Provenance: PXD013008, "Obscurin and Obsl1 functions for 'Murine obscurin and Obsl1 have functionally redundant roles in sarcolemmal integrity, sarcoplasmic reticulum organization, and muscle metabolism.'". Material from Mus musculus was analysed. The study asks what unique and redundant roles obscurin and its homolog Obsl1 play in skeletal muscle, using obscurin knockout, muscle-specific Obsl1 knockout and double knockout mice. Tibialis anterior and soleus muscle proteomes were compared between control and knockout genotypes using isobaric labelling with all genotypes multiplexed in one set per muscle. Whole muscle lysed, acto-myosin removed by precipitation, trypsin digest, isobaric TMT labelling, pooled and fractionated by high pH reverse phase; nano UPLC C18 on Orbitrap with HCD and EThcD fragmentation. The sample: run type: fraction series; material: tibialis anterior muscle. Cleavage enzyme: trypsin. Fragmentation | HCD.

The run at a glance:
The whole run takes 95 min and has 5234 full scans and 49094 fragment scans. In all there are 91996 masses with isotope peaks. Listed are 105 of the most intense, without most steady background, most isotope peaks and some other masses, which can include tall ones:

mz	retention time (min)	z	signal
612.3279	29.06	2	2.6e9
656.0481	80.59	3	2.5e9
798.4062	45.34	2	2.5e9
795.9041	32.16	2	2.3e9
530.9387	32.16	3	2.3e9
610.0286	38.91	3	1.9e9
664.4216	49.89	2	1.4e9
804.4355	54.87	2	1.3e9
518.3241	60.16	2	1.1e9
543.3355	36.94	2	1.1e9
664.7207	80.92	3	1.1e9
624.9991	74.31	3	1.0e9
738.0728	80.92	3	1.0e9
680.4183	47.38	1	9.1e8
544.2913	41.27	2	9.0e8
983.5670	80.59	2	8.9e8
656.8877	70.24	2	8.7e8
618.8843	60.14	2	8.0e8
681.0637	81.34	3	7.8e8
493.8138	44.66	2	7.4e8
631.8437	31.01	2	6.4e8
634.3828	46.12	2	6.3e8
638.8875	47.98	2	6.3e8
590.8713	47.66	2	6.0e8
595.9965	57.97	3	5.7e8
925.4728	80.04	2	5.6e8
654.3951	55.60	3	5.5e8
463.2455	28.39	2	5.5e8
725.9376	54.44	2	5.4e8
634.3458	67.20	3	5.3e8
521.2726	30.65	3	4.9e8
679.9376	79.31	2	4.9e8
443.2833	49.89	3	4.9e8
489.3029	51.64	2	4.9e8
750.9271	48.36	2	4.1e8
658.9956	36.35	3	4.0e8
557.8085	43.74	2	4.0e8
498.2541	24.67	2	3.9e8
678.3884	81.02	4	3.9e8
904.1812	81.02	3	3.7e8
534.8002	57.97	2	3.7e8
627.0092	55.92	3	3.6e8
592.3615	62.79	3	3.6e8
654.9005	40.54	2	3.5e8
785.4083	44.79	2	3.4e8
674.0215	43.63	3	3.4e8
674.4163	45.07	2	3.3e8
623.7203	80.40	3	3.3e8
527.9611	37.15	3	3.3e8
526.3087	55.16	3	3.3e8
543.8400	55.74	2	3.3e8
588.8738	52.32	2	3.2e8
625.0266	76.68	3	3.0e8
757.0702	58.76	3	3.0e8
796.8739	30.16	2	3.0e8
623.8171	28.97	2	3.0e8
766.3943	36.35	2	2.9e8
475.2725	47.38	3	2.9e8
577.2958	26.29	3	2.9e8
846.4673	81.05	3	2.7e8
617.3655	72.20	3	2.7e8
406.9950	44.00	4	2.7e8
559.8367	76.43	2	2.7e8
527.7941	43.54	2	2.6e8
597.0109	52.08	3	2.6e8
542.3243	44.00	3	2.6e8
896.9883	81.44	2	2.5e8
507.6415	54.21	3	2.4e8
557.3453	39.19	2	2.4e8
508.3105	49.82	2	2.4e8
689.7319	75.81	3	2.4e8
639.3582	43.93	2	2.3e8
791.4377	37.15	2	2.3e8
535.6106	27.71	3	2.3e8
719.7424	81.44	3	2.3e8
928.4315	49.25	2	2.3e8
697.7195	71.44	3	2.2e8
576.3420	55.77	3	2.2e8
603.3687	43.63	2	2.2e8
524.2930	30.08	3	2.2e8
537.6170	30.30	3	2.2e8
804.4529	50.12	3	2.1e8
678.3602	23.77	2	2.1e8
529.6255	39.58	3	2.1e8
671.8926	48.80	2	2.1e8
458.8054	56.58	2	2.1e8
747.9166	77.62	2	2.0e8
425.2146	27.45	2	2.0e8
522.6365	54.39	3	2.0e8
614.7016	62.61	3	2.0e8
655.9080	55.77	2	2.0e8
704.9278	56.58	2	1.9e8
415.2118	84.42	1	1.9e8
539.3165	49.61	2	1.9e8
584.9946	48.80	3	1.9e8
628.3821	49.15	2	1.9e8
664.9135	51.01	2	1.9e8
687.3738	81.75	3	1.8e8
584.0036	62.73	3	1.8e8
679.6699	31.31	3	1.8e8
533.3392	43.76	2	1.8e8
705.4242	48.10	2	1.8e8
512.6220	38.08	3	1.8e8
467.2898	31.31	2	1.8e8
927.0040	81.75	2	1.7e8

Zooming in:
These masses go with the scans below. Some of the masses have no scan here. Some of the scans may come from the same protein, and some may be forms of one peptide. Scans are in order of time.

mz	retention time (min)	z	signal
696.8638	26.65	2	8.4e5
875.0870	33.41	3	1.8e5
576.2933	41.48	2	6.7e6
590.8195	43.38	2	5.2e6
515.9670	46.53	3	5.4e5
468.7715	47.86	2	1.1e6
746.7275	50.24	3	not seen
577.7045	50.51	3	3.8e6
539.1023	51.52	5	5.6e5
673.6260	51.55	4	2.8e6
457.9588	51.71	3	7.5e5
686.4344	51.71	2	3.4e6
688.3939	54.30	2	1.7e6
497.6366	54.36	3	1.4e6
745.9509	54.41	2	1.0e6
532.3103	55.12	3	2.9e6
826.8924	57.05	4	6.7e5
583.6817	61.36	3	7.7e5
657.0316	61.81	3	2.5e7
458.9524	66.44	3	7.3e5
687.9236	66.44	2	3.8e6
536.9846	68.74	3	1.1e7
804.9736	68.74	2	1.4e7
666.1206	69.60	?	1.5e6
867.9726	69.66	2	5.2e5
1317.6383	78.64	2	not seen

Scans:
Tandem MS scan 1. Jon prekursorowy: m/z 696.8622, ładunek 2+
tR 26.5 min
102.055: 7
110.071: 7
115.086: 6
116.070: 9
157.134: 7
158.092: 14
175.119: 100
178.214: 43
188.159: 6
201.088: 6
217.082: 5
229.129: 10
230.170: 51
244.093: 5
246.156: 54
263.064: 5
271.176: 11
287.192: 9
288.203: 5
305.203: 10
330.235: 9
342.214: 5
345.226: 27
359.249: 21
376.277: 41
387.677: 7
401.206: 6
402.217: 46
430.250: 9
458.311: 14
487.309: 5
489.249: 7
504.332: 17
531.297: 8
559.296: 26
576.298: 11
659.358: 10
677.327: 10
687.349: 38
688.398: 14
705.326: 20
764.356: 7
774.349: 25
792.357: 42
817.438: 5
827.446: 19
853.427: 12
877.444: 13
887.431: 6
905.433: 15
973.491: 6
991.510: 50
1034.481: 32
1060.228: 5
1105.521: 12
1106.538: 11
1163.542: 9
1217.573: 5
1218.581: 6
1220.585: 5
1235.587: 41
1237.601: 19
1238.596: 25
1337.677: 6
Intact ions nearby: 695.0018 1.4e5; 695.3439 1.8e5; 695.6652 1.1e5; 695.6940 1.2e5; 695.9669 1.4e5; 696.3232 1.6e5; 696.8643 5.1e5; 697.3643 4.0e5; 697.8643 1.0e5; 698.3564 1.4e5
Leading candidate: [TMT6plex]-GN[Deamidated]SSESIEAIR
P(correct): 99%
Assigned peaks: 102.06 -> Imm-E, 158.09 -> y1-NH3, 175.12 -> y1, 201.09 -> int EA, 217.08 -> int SE, 230.17 -> intact tag, 271.18 -> y2-NH3, 287.19 -> b1, 288.20 -> y2, 342.21 -> y3-NH3, 401.21 -> int SIEA, 402.22 -> b2, 489.25 -> b3, 677.33 -> a5, 688.40 -> y6, 705.33 -> b5, 764.36 -> a6, 774.35 -> b6-H2O, 792.36 -> b6, 817.44 -> y7, 877.44 -> a7, 887.43 -> b7-H2O, 905.43 -> b7, 973.49 -> y9-H2O, 991.51 -> y9, 1034.48 -> b8, 1105.52 -> b9, 1106.54 -> y10

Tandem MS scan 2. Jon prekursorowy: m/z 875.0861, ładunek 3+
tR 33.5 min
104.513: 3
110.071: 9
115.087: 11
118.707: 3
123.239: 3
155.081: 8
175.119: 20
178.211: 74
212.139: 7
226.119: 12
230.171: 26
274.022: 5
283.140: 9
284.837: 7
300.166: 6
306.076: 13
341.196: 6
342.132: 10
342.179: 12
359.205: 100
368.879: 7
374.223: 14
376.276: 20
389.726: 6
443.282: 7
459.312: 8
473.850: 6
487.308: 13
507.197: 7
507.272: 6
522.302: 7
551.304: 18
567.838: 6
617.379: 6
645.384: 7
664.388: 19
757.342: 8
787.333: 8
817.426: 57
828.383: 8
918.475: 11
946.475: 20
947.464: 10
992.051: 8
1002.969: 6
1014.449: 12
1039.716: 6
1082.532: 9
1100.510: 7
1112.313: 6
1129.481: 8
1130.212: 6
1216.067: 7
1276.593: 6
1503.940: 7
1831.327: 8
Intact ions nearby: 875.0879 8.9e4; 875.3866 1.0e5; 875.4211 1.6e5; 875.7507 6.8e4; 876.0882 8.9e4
Leading candidate: [TMT6plex]-SGIGTGDEPGPQGLNGEAGPEDPSR
P(correct): 90%
Assigned peaks: 155.08 -> int PG, 175.12 -> y1, 226.12 -> int PQ, 230.17 -> intact tag, 283.14 -> int GPQ, 341.20 -> y3-H2O, 342.13 -> int DEP, 342.18 -> y3-NH3, 359.21 -> y3, 374.22 -> b2, 459.31 -> a3, 487.31 -> b3, 617.38 -> a5, 645.38 -> b5, 757.34 -> y7, 817.43 -> b7, 828.38 -> y8, 918.48 -> a8, 946.48 -> b8, 1014.45 -> y10, 1082.53 -> b10-H2O

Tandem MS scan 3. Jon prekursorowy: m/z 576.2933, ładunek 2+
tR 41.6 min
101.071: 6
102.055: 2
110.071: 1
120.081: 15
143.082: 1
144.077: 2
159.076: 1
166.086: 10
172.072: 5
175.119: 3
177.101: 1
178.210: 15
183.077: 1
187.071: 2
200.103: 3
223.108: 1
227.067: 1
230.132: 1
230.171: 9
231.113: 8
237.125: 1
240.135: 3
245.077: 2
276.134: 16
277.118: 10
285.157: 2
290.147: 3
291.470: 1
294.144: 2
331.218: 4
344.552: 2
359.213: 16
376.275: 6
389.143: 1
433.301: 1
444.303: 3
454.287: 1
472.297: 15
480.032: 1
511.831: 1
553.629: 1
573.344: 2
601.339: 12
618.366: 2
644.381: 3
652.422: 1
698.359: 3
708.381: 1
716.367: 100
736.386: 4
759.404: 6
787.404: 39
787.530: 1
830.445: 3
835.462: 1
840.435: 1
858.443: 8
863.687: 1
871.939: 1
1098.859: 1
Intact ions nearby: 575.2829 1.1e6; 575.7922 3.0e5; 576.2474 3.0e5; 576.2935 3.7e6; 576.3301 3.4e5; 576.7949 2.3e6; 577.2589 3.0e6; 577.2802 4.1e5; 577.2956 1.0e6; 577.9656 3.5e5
Leading candidate: [TMT6plex]-EIEDAAQF
P(correct): 99%
Assigned peaks: 101.07 -> Imm-Q, 102.06 -> Imm-E, 120.08 -> Imm-F, 143.08 -> int AA, 159.08 -> int DA-CO, 166.09 -> y1, 187.07 -> int DA, 200.10 -> int AQ, 227.07 -> int ED-H2O, 230.17 -> intact tag, 245.08 -> int ED, 276.13 -> y2-H2O, 277.12 -> y2-NH3, 294.14 -> y2, 331.22 -> a1, 359.21 -> b1, 444.30 -> a2, 454.29 -> b2-H2O, 472.30 -> b2, 573.34 -> a3, 601.34 -> b3, 698.36 -> b4-H2O, 716.37 -> b4, 759.40 -> a5, 787.40 -> b5, 830.45 -> a6, 840.44 -> b6-H2O, 858.44 -> b6

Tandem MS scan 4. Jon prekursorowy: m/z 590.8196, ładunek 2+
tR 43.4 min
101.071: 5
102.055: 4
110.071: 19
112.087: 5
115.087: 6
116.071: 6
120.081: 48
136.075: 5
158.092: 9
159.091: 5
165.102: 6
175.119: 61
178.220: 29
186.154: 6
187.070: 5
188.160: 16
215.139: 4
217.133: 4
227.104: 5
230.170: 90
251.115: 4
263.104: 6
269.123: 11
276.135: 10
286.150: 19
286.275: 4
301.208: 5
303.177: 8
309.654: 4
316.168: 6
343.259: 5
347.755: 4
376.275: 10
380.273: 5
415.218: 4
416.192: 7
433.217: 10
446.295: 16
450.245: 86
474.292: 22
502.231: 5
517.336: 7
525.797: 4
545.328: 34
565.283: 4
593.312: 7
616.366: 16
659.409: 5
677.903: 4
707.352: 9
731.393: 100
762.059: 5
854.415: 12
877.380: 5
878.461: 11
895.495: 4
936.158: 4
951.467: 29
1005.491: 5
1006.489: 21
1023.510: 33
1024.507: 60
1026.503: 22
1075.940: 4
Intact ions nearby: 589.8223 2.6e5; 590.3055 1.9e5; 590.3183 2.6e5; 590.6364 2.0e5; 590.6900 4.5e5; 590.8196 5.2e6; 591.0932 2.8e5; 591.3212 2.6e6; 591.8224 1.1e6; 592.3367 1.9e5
Leading candidate: [TMT6plex]-PFAADFQR
P(correct): 99%
Assigned peaks: 101.07 -> Imm-Q, 112.09 -> Imm-R-NH3, 120.08 -> Imm-F, 158.09 -> y1-NH3, 175.12 -> y1, 187.07 -> int AD, 230.17 -> intact tag, 263.10 -> int DF, 276.14 -> int FQ, 286.15 -> y2-NH3, 303.18 -> y2, 309.65 -> y5-H2O^2, 433.22 -> y3-NH3, 446.30 -> a2, 450.25 -> y3, 474.29 -> b2, 517.34 -> a3, 545.33 -> b3, 616.37 -> b4, 707.35 -> y6, 731.39 -> b5, 854.42 -> y7, 878.46 -> b6

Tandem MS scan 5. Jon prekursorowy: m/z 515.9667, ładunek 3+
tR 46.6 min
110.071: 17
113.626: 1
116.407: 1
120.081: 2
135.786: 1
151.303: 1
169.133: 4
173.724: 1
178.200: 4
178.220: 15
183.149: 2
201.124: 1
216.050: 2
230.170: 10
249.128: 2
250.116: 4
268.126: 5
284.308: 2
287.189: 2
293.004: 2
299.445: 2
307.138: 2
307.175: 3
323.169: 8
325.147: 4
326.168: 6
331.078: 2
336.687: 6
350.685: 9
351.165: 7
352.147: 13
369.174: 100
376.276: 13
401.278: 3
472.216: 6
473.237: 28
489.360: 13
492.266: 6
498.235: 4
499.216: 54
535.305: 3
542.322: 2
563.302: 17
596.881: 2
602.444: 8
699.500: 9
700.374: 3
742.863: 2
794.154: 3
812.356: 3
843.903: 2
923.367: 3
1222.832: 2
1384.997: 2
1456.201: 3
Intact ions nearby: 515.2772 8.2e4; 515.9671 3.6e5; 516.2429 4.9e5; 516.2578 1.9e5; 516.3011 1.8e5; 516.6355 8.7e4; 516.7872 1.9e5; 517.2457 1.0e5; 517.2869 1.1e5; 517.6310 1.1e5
Leading candidate: [TMT6plex]-DFAHM[Oxidation]PLLK[TMT6plex]
P(correct): 99%
Assigned peaks: 110.07 -> Imm-H, 120.08 -> Imm-F, 230.17 -> intact tag, 350.69 -> b4^2, 376.28 -> y1, 489.36 -> y2, 492.27 -> b2, 535.31 -> a3, 563.30 -> b3, 602.44 -> y3, 699.50 -> y4

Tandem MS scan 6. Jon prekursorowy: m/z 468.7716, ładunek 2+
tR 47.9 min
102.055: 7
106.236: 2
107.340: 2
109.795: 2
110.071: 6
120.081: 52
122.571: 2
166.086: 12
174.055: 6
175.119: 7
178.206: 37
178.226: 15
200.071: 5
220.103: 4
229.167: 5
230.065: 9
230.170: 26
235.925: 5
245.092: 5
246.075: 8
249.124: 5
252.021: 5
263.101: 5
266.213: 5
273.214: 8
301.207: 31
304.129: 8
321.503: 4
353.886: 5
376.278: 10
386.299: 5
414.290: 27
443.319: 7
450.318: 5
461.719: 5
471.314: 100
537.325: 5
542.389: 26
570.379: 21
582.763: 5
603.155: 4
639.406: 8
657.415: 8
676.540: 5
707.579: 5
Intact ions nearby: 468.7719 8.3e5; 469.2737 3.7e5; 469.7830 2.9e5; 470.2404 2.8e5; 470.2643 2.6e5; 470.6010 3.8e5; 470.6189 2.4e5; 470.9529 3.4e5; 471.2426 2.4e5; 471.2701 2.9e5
Leading candidate: [TMT6plex]-ALGVSNF
P(correct): 98%
Assigned peaks: 120.08 -> Imm-F, 166.09 -> y1, 230.17 -> intact tag, 263.10 -> y2-NH3, 273.21 -> a1, 301.21 -> b1, 386.30 -> a2, 414.29 -> b2, 443.32 -> a3, 471.31 -> b3, 542.39 -> a4, 570.38 -> b4, 639.41 -> b5-H2O, 657.42 -> b5

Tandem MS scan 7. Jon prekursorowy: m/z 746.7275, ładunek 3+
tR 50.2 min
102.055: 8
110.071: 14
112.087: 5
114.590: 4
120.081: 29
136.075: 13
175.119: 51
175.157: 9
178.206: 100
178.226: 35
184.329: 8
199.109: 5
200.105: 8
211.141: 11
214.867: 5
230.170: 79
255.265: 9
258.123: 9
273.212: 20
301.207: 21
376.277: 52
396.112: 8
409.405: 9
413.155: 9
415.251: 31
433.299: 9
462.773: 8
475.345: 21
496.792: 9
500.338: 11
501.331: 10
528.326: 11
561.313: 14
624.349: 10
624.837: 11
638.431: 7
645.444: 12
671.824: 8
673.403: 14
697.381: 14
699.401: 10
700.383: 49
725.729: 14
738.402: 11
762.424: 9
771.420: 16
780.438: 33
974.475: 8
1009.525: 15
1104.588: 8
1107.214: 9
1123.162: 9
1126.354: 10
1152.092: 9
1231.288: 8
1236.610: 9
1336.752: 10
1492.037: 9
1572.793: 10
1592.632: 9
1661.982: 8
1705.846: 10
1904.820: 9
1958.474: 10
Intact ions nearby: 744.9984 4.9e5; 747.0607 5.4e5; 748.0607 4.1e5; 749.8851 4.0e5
Leading candidate: [TMT6plex]-ANIGDAQAM[Oxidation]GQRPITFFR
P(correct): 90%
Assigned peaks: 112.09 -> Imm-R-NH3, 120.08 -> Imm-F, 175.12 -> y1, 230.17 -> intact tag, 273.21 -> a1, 301.21 -> b1, 415.25 -> b2, 500.34 -> a3, 561.31 -> y9^2, 700.38 -> b5, 762.42 -> y6-H2O, 771.42 -> b6, 780.44 -> y6, 1104.59 -> y9-NH3

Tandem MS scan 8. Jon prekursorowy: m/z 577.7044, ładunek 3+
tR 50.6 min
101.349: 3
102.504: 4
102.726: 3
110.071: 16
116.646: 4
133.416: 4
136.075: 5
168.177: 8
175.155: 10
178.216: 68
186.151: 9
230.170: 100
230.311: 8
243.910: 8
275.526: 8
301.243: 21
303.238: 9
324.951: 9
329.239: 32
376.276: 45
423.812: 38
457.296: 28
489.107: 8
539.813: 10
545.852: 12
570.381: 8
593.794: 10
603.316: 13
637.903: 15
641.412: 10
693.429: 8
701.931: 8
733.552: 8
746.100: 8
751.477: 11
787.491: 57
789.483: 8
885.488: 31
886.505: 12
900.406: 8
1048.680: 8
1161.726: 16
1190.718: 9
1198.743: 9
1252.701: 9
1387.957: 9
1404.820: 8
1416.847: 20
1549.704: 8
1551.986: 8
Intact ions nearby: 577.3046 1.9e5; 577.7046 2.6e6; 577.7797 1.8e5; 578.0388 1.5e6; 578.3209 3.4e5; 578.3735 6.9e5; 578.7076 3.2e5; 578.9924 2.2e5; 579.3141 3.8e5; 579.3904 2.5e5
Leading candidate: [TMT6plex]-VQLAEDLK[TMT6plex]K[TMT6plex]
P(correct): 99%
Assigned peaks: 230.17 -> intact tag, 301.24 -> a1, 329.24 -> b1, 376.28 -> y1, 423.81 -> y3^2, 457.30 -> b2, 545.85 -> y5^2, 570.38 -> b3, 637.90 -> y7^2, 641.41 -> b4, 693.43 -> y8-NH3^2, 701.93 -> y8^2, 885.49 -> b6, 1161.73 -> y6

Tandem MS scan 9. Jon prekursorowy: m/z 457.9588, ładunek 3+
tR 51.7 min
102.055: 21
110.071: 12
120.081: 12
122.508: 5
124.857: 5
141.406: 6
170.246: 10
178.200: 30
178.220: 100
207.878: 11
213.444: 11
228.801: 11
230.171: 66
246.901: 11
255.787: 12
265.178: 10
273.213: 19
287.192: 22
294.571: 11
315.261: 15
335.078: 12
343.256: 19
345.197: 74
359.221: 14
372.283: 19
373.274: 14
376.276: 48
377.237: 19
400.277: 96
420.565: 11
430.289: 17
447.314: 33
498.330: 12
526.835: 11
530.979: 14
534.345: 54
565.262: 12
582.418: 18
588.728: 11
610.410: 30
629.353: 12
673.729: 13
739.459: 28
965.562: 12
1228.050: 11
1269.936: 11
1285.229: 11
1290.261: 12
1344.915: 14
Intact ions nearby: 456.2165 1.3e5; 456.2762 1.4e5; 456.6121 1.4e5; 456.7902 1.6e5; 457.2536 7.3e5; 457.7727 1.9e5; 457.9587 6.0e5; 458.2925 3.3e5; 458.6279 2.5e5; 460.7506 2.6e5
Leading candidate: [TMT6plex]-GLPLEVSAK[TMT6plex]
P(correct): 99%
Assigned peaks: 102.06 -> Imm-E, 230.17 -> intact tag, 287.19 -> b1, 372.28 -> a2, 376.28 -> y1, 400.28 -> b2, 430.29 -> y2-NH3, 447.31 -> y2, 534.35 -> y3, 582.42 -> a4, 610.41 -> b4, 739.46 -> b5

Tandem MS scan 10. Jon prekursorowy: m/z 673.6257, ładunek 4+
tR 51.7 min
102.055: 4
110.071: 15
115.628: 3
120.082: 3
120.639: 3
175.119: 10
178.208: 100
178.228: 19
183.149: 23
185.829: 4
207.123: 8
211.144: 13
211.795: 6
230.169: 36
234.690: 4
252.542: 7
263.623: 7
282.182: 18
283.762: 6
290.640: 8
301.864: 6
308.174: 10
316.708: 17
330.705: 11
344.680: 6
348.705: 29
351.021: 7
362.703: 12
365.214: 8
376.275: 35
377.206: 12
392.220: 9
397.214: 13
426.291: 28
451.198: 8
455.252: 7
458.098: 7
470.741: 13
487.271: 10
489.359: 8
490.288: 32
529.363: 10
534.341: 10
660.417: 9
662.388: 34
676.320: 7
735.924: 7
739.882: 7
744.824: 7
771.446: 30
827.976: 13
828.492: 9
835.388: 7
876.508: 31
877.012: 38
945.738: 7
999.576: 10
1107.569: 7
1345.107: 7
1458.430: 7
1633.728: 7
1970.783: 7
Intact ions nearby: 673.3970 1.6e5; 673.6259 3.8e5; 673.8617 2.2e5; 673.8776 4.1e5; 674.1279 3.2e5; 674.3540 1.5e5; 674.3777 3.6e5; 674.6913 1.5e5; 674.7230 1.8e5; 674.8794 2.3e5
Leading candidate: [TMT6plex]-M[Oxidation]LPHSEPLAFPARPGGQGNIK[TMT6plex]
P(correct): 99%
Assigned peaks: 102.06 -> Imm-E, 110.07 -> Imm-H, 120.08 -> Imm-F, 230.17 -> intact tag, 282.18 -> int PLA, 362.70 -> b4^2, 376.28 -> y1, 377.21 -> b1, 397.21 -> b5-H2O^2, 426.29 -> b2-CH4SO, 470.74 -> b6^2, 489.36 -> y2, 490.29 -> b2, 660.42 -> y4, 662.39 -> y11^2, 735.92 -> y12^2, 771.45 -> y13^2, 827.98 -> y14^2, 876.51 -> y15^2, 877.01 -> y15^2+i, 999.58 -> y8

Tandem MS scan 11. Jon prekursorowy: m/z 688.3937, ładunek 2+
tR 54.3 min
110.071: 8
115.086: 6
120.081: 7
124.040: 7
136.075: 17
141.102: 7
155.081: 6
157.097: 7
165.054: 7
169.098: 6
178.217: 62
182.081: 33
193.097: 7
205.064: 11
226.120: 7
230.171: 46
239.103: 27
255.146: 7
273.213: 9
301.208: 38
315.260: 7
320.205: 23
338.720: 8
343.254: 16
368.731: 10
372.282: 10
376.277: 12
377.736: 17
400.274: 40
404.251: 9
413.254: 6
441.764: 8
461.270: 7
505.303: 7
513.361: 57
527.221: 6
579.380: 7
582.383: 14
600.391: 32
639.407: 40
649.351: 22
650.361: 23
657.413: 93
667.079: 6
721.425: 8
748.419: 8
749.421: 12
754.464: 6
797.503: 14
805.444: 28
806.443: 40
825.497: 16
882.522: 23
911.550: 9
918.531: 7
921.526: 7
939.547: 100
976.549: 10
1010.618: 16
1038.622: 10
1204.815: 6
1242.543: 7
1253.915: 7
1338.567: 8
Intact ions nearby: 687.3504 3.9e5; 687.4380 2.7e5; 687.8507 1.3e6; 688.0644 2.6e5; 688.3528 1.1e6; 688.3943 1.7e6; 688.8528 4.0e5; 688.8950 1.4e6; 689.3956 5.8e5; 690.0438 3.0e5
Leading candidate: [TMT6plex]-AVLSGPAGGVVGY
P(correct): 99%
Assigned peaks: 136.08 -> Imm-Y, 141.10 -> int PA-CO, 155.08 -> int GP, 157.10 -> int GV, 169.10 -> int PA, 182.08 -> y1, 226.12 -> int GPA, 230.17 -> intact tag, 239.10 -> y2, 273.21 -> a1, 301.21 -> b1, 372.28 -> a2, 400.27 -> b2, 513.36 -> b3, 582.38 -> b4-H2O, 600.39 -> b4, 639.41 -> b5-H2O, 657.41 -> b5, 754.46 -> b6, 797.50 -> a7, 825.50 -> b7, 882.52 -> b8, 911.55 -> a9, 921.53 -> b9-H2O, 939.55 -> b9, 1010.62 -> a10, 1038.62 -> b10

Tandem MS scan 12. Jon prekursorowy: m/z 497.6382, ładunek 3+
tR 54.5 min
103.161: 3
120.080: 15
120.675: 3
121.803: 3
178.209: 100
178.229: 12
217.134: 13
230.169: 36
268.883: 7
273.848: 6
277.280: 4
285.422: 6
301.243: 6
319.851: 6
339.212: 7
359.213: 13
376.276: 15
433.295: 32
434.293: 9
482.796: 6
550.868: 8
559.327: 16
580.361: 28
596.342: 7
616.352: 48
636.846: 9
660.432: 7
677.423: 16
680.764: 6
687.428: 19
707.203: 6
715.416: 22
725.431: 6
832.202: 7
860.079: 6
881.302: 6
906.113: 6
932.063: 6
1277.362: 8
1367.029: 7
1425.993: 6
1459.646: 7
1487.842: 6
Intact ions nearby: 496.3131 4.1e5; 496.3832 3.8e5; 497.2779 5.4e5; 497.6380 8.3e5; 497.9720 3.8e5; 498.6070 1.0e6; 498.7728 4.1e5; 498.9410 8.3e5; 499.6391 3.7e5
Leading candidate: [TMT6plex]-EVTGVVPFGK[TMT6plex]
P(correct): 99%
Assigned peaks: 120.08 -> Imm-F, 230.17 -> intact tag, 339.21 -> y4^2, 359.21 -> b1, 376.28 -> y1, 433.30 -> y2, 559.33 -> b3, 580.36 -> y3, 616.35 -> b4, 677.42 -> y4, 715.42 -> b5

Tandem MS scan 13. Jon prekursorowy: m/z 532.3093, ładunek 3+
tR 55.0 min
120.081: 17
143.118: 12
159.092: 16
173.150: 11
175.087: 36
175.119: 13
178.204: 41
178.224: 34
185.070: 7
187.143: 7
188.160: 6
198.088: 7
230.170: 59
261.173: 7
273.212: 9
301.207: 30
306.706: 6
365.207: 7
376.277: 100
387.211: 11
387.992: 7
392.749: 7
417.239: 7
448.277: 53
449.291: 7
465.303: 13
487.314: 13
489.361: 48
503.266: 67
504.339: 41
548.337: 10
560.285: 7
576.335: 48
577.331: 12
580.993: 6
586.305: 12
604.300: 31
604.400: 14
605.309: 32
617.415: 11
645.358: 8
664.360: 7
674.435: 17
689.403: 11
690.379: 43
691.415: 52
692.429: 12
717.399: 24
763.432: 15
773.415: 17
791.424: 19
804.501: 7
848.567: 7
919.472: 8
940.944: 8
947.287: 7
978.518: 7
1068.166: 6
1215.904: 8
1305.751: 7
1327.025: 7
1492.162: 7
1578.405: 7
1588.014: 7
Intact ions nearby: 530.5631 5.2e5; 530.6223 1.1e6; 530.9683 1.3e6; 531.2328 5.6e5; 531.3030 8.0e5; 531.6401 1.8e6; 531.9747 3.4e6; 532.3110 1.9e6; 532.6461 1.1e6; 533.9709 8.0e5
Leading candidate: [TMT6plex]-AFQNTLSDLK[TMT6plex]
P(correct): 90%
Assigned peaks: 120.08 -> Imm-F, 230.17 -> intact tag, 273.21 -> a1, 301.21 -> b1, 376.28 -> y1, 448.28 -> b2, 489.36 -> y2, 548.34 -> a3, 576.34 -> b3, 690.38 -> b4, 691.42 -> y4, 763.43 -> a5, 773.42 -> b5-H2O, 791.42 -> b5, 804.50 -> y5

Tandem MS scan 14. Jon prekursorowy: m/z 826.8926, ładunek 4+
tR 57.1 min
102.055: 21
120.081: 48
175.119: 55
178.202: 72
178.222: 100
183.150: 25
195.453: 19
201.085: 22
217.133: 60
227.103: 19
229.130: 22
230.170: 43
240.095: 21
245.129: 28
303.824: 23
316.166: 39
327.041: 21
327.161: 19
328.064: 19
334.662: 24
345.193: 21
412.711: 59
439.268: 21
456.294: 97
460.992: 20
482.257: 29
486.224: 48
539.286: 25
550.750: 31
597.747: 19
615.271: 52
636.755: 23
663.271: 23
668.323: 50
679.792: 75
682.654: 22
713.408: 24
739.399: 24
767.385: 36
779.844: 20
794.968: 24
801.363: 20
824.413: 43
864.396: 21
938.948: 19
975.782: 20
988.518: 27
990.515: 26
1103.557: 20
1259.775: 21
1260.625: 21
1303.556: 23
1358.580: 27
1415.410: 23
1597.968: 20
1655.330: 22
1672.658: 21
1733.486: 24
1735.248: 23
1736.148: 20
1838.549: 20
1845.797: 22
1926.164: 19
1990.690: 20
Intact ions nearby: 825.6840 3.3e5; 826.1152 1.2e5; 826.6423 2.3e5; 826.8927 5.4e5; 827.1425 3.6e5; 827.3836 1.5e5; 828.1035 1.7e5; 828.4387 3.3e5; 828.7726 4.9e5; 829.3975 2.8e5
Leading candidate: [TMT6plex]-DHGEVGM[Oxidation]EEEPFALGAEASNFQQEPIAR with an M+1 precursor
P(correct): 99%
Assigned peaks: 102.06 -> Imm-E, 120.08 -> Imm-F, 175.12 -> y1, 217.13 -> int PF-CO, 227.10 -> int EP, 229.13 -> y2-NH3, 230.17 -> intact tag, 245.13 -> int PF, 316.17 -> int PFA, 334.66 -> b4^2, 345.19 -> b1, 412.71 -> b6^2, 439.27 -> y4-NH3, 456.29 -> y4, 482.26 -> b2, 486.22 -> b7^2, 539.29 -> b3, 550.75 -> b8^2, 615.27 -> b9^2, 668.32 -> b4, 679.79 -> b10^2, 739.40 -> a5, 767.39 -> b5, 824.41 -> b6, 988.52 -> y8, 1260.63 -> y11, 1358.58 -> b10

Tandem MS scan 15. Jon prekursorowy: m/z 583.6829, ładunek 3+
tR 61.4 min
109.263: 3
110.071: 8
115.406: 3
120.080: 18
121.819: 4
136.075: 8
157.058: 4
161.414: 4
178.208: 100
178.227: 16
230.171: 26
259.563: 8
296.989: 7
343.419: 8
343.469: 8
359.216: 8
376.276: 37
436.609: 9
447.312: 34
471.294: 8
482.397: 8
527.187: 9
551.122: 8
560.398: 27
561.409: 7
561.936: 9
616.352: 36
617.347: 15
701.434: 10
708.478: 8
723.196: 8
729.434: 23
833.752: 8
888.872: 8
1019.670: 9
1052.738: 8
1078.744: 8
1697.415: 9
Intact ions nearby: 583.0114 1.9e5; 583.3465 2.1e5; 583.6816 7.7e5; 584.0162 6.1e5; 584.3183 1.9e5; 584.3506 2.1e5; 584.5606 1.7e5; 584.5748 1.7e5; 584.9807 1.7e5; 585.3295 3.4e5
Leading candidate: [TMT6plex]-ELSGIQQGFLAK[TMT6plex]
P(correct): 90%
Assigned peaks: 120.08 -> Imm-F, 230.17 -> intact tag, 359.22 -> b1, 376.28 -> y1, 447.31 -> y2, 560.40 -> y3, 616.35 -> b4, 729.43 -> b5

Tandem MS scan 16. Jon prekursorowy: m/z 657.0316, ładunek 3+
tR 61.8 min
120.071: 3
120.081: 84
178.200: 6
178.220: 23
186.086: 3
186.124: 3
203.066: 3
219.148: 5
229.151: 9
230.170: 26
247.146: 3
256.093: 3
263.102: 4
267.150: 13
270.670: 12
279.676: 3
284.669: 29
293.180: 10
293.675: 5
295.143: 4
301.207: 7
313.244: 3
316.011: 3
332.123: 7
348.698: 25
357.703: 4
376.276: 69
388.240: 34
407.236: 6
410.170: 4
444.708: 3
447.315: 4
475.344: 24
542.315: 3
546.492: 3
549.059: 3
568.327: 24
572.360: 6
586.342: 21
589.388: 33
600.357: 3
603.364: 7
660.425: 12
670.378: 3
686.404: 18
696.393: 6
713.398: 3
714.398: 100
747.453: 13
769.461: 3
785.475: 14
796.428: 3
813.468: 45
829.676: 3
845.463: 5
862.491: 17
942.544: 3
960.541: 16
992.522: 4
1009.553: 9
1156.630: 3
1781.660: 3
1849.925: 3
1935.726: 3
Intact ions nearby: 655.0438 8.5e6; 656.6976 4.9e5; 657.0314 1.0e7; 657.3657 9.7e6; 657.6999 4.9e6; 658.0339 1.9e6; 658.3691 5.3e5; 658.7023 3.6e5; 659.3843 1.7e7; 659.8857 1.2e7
Leading candidate: [TMT6plex]-NLEQVLREEGHFLR
P(correct): 60%
Not ruled out: none of these (40%)
Assigned peaks: 120.08 -> Imm-F, 230.17 -> intact tag, 568.33 -> b3-H2O, 586.34 -> b3, 686.40 -> a4, 696.39 -> b4-H2O, 714.40 -> b4, 785.48 -> a5, 796.43 -> b5-NH3, 813.47 -> b5, 1156.63 -> y9

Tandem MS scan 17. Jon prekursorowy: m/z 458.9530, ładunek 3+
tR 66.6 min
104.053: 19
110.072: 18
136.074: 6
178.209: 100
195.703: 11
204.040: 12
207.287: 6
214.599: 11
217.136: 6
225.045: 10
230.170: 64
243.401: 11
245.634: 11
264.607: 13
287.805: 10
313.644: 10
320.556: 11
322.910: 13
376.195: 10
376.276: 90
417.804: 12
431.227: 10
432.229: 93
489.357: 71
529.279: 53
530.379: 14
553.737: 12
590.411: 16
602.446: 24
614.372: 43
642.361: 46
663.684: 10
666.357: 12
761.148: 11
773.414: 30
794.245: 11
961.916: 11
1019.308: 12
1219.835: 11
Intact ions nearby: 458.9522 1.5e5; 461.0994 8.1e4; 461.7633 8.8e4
Leading candidate: [TMT6plex]-SDPIMLLK[TMT6plex]
P(correct): 99%
Assigned peaks: 104.05 -> Imm-M, 230.17 -> intact tag, 376.28 -> y1, 432.23 -> b2, 489.36 -> y2, 529.28 -> b3, 602.45 -> y3, 614.37 -> a4, 642.36 -> b4, 773.41 -> b5

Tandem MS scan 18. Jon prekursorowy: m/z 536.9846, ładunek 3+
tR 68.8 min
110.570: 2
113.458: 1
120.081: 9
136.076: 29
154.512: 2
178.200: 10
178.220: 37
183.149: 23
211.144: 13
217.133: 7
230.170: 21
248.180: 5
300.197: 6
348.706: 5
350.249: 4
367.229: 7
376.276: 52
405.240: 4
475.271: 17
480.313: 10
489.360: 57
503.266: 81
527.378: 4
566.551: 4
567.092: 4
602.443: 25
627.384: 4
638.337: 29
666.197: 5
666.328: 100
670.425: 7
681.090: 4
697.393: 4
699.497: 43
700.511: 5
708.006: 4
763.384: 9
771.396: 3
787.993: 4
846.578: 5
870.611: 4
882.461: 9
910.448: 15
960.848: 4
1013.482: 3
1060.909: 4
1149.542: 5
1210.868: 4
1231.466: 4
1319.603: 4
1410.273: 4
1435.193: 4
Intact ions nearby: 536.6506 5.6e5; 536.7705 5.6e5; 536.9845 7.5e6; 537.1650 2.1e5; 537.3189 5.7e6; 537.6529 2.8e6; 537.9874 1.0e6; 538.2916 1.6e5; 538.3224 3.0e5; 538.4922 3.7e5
Leading candidate: [TMT6plex]-SGEYPFPLIK[TMT6plex]
P(correct): 99%
Assigned peaks: 120.08 -> Imm-F, 136.08 -> Imm-Y, 183.15 -> int PL-CO, 211.14 -> int PL, 230.17 -> intact tag, 350.25 -> y4^2, 376.28 -> y1, 475.27 -> a3, 489.36 -> y2, 503.27 -> b3, 602.44 -> y3, 638.34 -> a4, 666.33 -> b4, 699.50 -> y4, 763.38 -> b5, 882.46 -> a6, 910.45 -> b6

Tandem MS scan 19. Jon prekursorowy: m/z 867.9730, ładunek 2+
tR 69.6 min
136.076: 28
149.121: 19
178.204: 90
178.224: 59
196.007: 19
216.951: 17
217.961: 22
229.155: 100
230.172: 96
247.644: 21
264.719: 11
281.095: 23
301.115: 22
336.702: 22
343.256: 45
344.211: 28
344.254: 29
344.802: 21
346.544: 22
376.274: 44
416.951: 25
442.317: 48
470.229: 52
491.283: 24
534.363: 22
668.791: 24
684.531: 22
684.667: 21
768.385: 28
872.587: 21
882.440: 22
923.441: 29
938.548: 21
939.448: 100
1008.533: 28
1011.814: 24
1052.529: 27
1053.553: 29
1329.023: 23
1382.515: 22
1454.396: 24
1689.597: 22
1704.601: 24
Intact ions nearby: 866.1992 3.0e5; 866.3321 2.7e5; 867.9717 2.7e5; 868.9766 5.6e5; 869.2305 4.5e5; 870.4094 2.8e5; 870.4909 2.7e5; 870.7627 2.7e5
Leading candidate: [TMT6plex]-NFYGGNGIVGAQVPL
P(correct): 99%
Assigned peaks: 136.08 -> Imm-Y, 229.16 -> y2, 344.21 -> b1, 491.28 -> b2, 768.39 -> b5, 882.44 -> b6, 939.45 -> b7, 1052.53 -> b8

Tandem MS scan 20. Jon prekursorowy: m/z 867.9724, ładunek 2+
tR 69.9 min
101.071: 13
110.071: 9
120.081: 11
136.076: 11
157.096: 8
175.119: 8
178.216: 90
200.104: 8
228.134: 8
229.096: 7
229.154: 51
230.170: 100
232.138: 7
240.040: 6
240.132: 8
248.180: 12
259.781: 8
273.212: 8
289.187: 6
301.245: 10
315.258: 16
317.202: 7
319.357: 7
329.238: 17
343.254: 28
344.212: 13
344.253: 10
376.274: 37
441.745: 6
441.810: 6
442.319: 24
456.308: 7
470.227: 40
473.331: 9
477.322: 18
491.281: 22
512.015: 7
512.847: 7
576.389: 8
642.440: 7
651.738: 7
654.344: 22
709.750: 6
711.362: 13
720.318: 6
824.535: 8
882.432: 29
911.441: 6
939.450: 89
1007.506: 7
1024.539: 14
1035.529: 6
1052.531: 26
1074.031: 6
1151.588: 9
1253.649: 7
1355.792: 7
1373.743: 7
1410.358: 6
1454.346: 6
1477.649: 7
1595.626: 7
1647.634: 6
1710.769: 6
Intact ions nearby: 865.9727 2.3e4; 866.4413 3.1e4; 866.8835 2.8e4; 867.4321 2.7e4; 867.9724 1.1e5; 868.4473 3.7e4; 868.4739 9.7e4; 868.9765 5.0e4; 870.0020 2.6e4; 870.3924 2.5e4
Same precursor as scan 19 and at about the same time. The peaks in common include that scan's b1, b2, b6, b7, b8 and y2.
Leading candidate: [TMT6plex]-NFYGGNGIVGAQVPL
P(correct): 99%
Assigned peaks: 101.07 -> Imm-Q, 120.08 -> Imm-F, 136.08 -> Imm-Y, 228.13 -> int VGA, 229.15 -> y2, 230.17 -> intact tag, 344.21 -> b1, 491.28 -> b2, 654.34 -> b3, 711.36 -> b4, 882.43 -> b6, 939.45 -> b7, 1024.54 -> a8, 1052.53 -> b8, 1151.59 -> b9

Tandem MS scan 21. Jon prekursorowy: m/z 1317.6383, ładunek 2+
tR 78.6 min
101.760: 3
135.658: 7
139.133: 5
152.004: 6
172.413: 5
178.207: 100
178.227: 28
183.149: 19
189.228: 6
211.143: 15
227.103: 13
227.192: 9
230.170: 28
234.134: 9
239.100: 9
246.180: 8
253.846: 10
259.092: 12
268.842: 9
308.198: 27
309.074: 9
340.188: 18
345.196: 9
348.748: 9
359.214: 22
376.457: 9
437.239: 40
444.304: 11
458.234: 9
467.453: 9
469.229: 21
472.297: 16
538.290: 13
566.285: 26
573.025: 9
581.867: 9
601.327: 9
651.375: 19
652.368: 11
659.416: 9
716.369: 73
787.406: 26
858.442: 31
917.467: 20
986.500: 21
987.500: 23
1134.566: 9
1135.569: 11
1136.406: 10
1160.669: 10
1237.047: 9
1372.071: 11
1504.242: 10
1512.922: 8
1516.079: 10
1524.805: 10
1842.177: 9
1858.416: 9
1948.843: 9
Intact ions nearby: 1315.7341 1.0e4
Against scan 3, this peptide measures about 1482.69 Da heavier. Shared peaks include that scan's b1, b2, b4, b5 and b6.
Leading candidate: [TMT6plex]-EIEDAAQFATADPEPPLEELGY
P(correct): 90%
Assigned peaks: 230.17 -> intact tag, 239.10 -> y2, 308.20 -> int PPL, 340.19 -> int PLE, 359.21 -> b1, 437.24 -> int EPPL, 444.30 -> a2, 469.23 -> int PLEE, 472.30 -> b2, 566.29 -> int PPLEE, 716.37 -> b4, 787.41 -> b5, 858.44 -> b6, 917.47 -> y8, 986.50 -> b7, 987.50 -> b7+i

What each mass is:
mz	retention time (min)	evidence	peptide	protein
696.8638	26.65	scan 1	[TMT6plex]-GN[Deamidated]SSESIEAIR	Opa1
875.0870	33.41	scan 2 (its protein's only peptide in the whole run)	[TMT6plex]-SGIGTGDEPGPQGLNGEAGPEDPSR	Ppm1g (rests on one peptide)
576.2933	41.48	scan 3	[TMT6plex]-EIEDAAQF	Pdha1
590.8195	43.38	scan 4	[TMT6plex]-PFAADFQR	Gbe1
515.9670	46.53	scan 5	[TMT6plex]-DFAHM[Oxidation]PLLK[TMT6plex]	Cyp27a1
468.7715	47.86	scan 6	[TMT6plex]-ALGVSNF	Akr1b10
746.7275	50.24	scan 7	[TMT6plex]-ANIGDAQAM[Oxidation]GQRPITFFR	Gpt
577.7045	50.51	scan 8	[TMT6plex]-VQLAEDLK[TMT6plex]K[TMT6plex]	Opa1
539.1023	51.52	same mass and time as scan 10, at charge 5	[TMT6plex]-M[Oxidation]LPHSEPLAFPARPGGQGNIK[TMT6plex]	Hspb7
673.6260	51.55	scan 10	[TMT6plex]-M[Oxidation]LPHSEPLAFPARPGGQGNIK[TMT6plex]	Hspb7
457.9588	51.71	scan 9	[TMT6plex]-GLPLEVSAK[TMT6plex]	Oplah
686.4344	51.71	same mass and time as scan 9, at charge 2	[TMT6plex]-GLPLEVSAK[TMT6plex]	Oplah
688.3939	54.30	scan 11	[TMT6plex]-AVLSGPAGGVVGY	Oplah
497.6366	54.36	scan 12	[TMT6plex]-EVTGVVPFGK[TMT6plex]	Cyp27a1
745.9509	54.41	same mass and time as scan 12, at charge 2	[TMT6plex]-EVTGVVPFGK[TMT6plex]	Cyp27a1
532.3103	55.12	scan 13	[TMT6plex]-AFQNTLSDLK[TMT6plex]	Akr1b10
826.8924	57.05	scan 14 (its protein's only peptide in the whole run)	[TMT6plex]-DHGEVGM[Oxidation]EEEPFALGAEASNFQQEPIAR with an M+1 precursor	Synpo (rests on one peptide)
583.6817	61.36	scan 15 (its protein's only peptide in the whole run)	[TMT6plex]-ELSGIQQGFLAK[TMT6plex]	Bag1 (rests on one peptide)
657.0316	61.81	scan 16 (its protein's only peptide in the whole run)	[TMT6plex]-NLEQVLREEGHFLR (uncertain)	Rnf213, if the peptide is right (rests on one peptide)
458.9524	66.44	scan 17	[TMT6plex]-SDPIMLLK[TMT6plex]	Pdha1
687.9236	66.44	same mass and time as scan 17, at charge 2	[TMT6plex]-SDPIMLLK[TMT6plex]	Pdha1
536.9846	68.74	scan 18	[TMT6plex]-SGEYPFPLIK[TMT6plex]	Acadm
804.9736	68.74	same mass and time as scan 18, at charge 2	[TMT6plex]-SGEYPFPLIK[TMT6plex]	Acadm
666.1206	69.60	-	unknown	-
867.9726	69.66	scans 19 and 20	[TMT6plex]-NFYGGNGIVGAQVPL	Pdha1 (or a close relative)
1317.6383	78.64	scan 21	[TMT6plex]-EIEDAAQFATADPEPPLEELGY	Pdha1

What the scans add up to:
- Scans 1 and 8: 2 peptides of Dynamin-like GTPase OPA1, mitochondrial (Opa1, P58281). These scans cover residues 506-516 and 933-941 of its 960 residues.
- Scans 3, 17, 19, 20 and 21: 4 peptides of Pyruvate dehydrogenase E1 component subunit alpha, somatic form, mitochondrial (Pdha1, P35486). These scans cover residues 159-173, 314-321 and 345-366 of its 390 residues. 1 of the peptides could also come from a close relative.
- Scans 5 and 12: 2 peptides of Sterol 26-hydroxylase, mitochondrial (Cyp27a1, Q9DBG1). These scans cover residues 366-375 and 381-389 of its 533 residues.
- Scans 6 and 13: 2 peptides of aldose reductase (Akr1b10, Q8BIV6). These scans cover residues 92-101 and 156-162 of its 316 residues.
- Scans 9 and 11: 2 peptides of 5-oxoprolinase (Oplah, Q8K010). These scans cover residues 285-297 and 979-987 of its 1288 residues.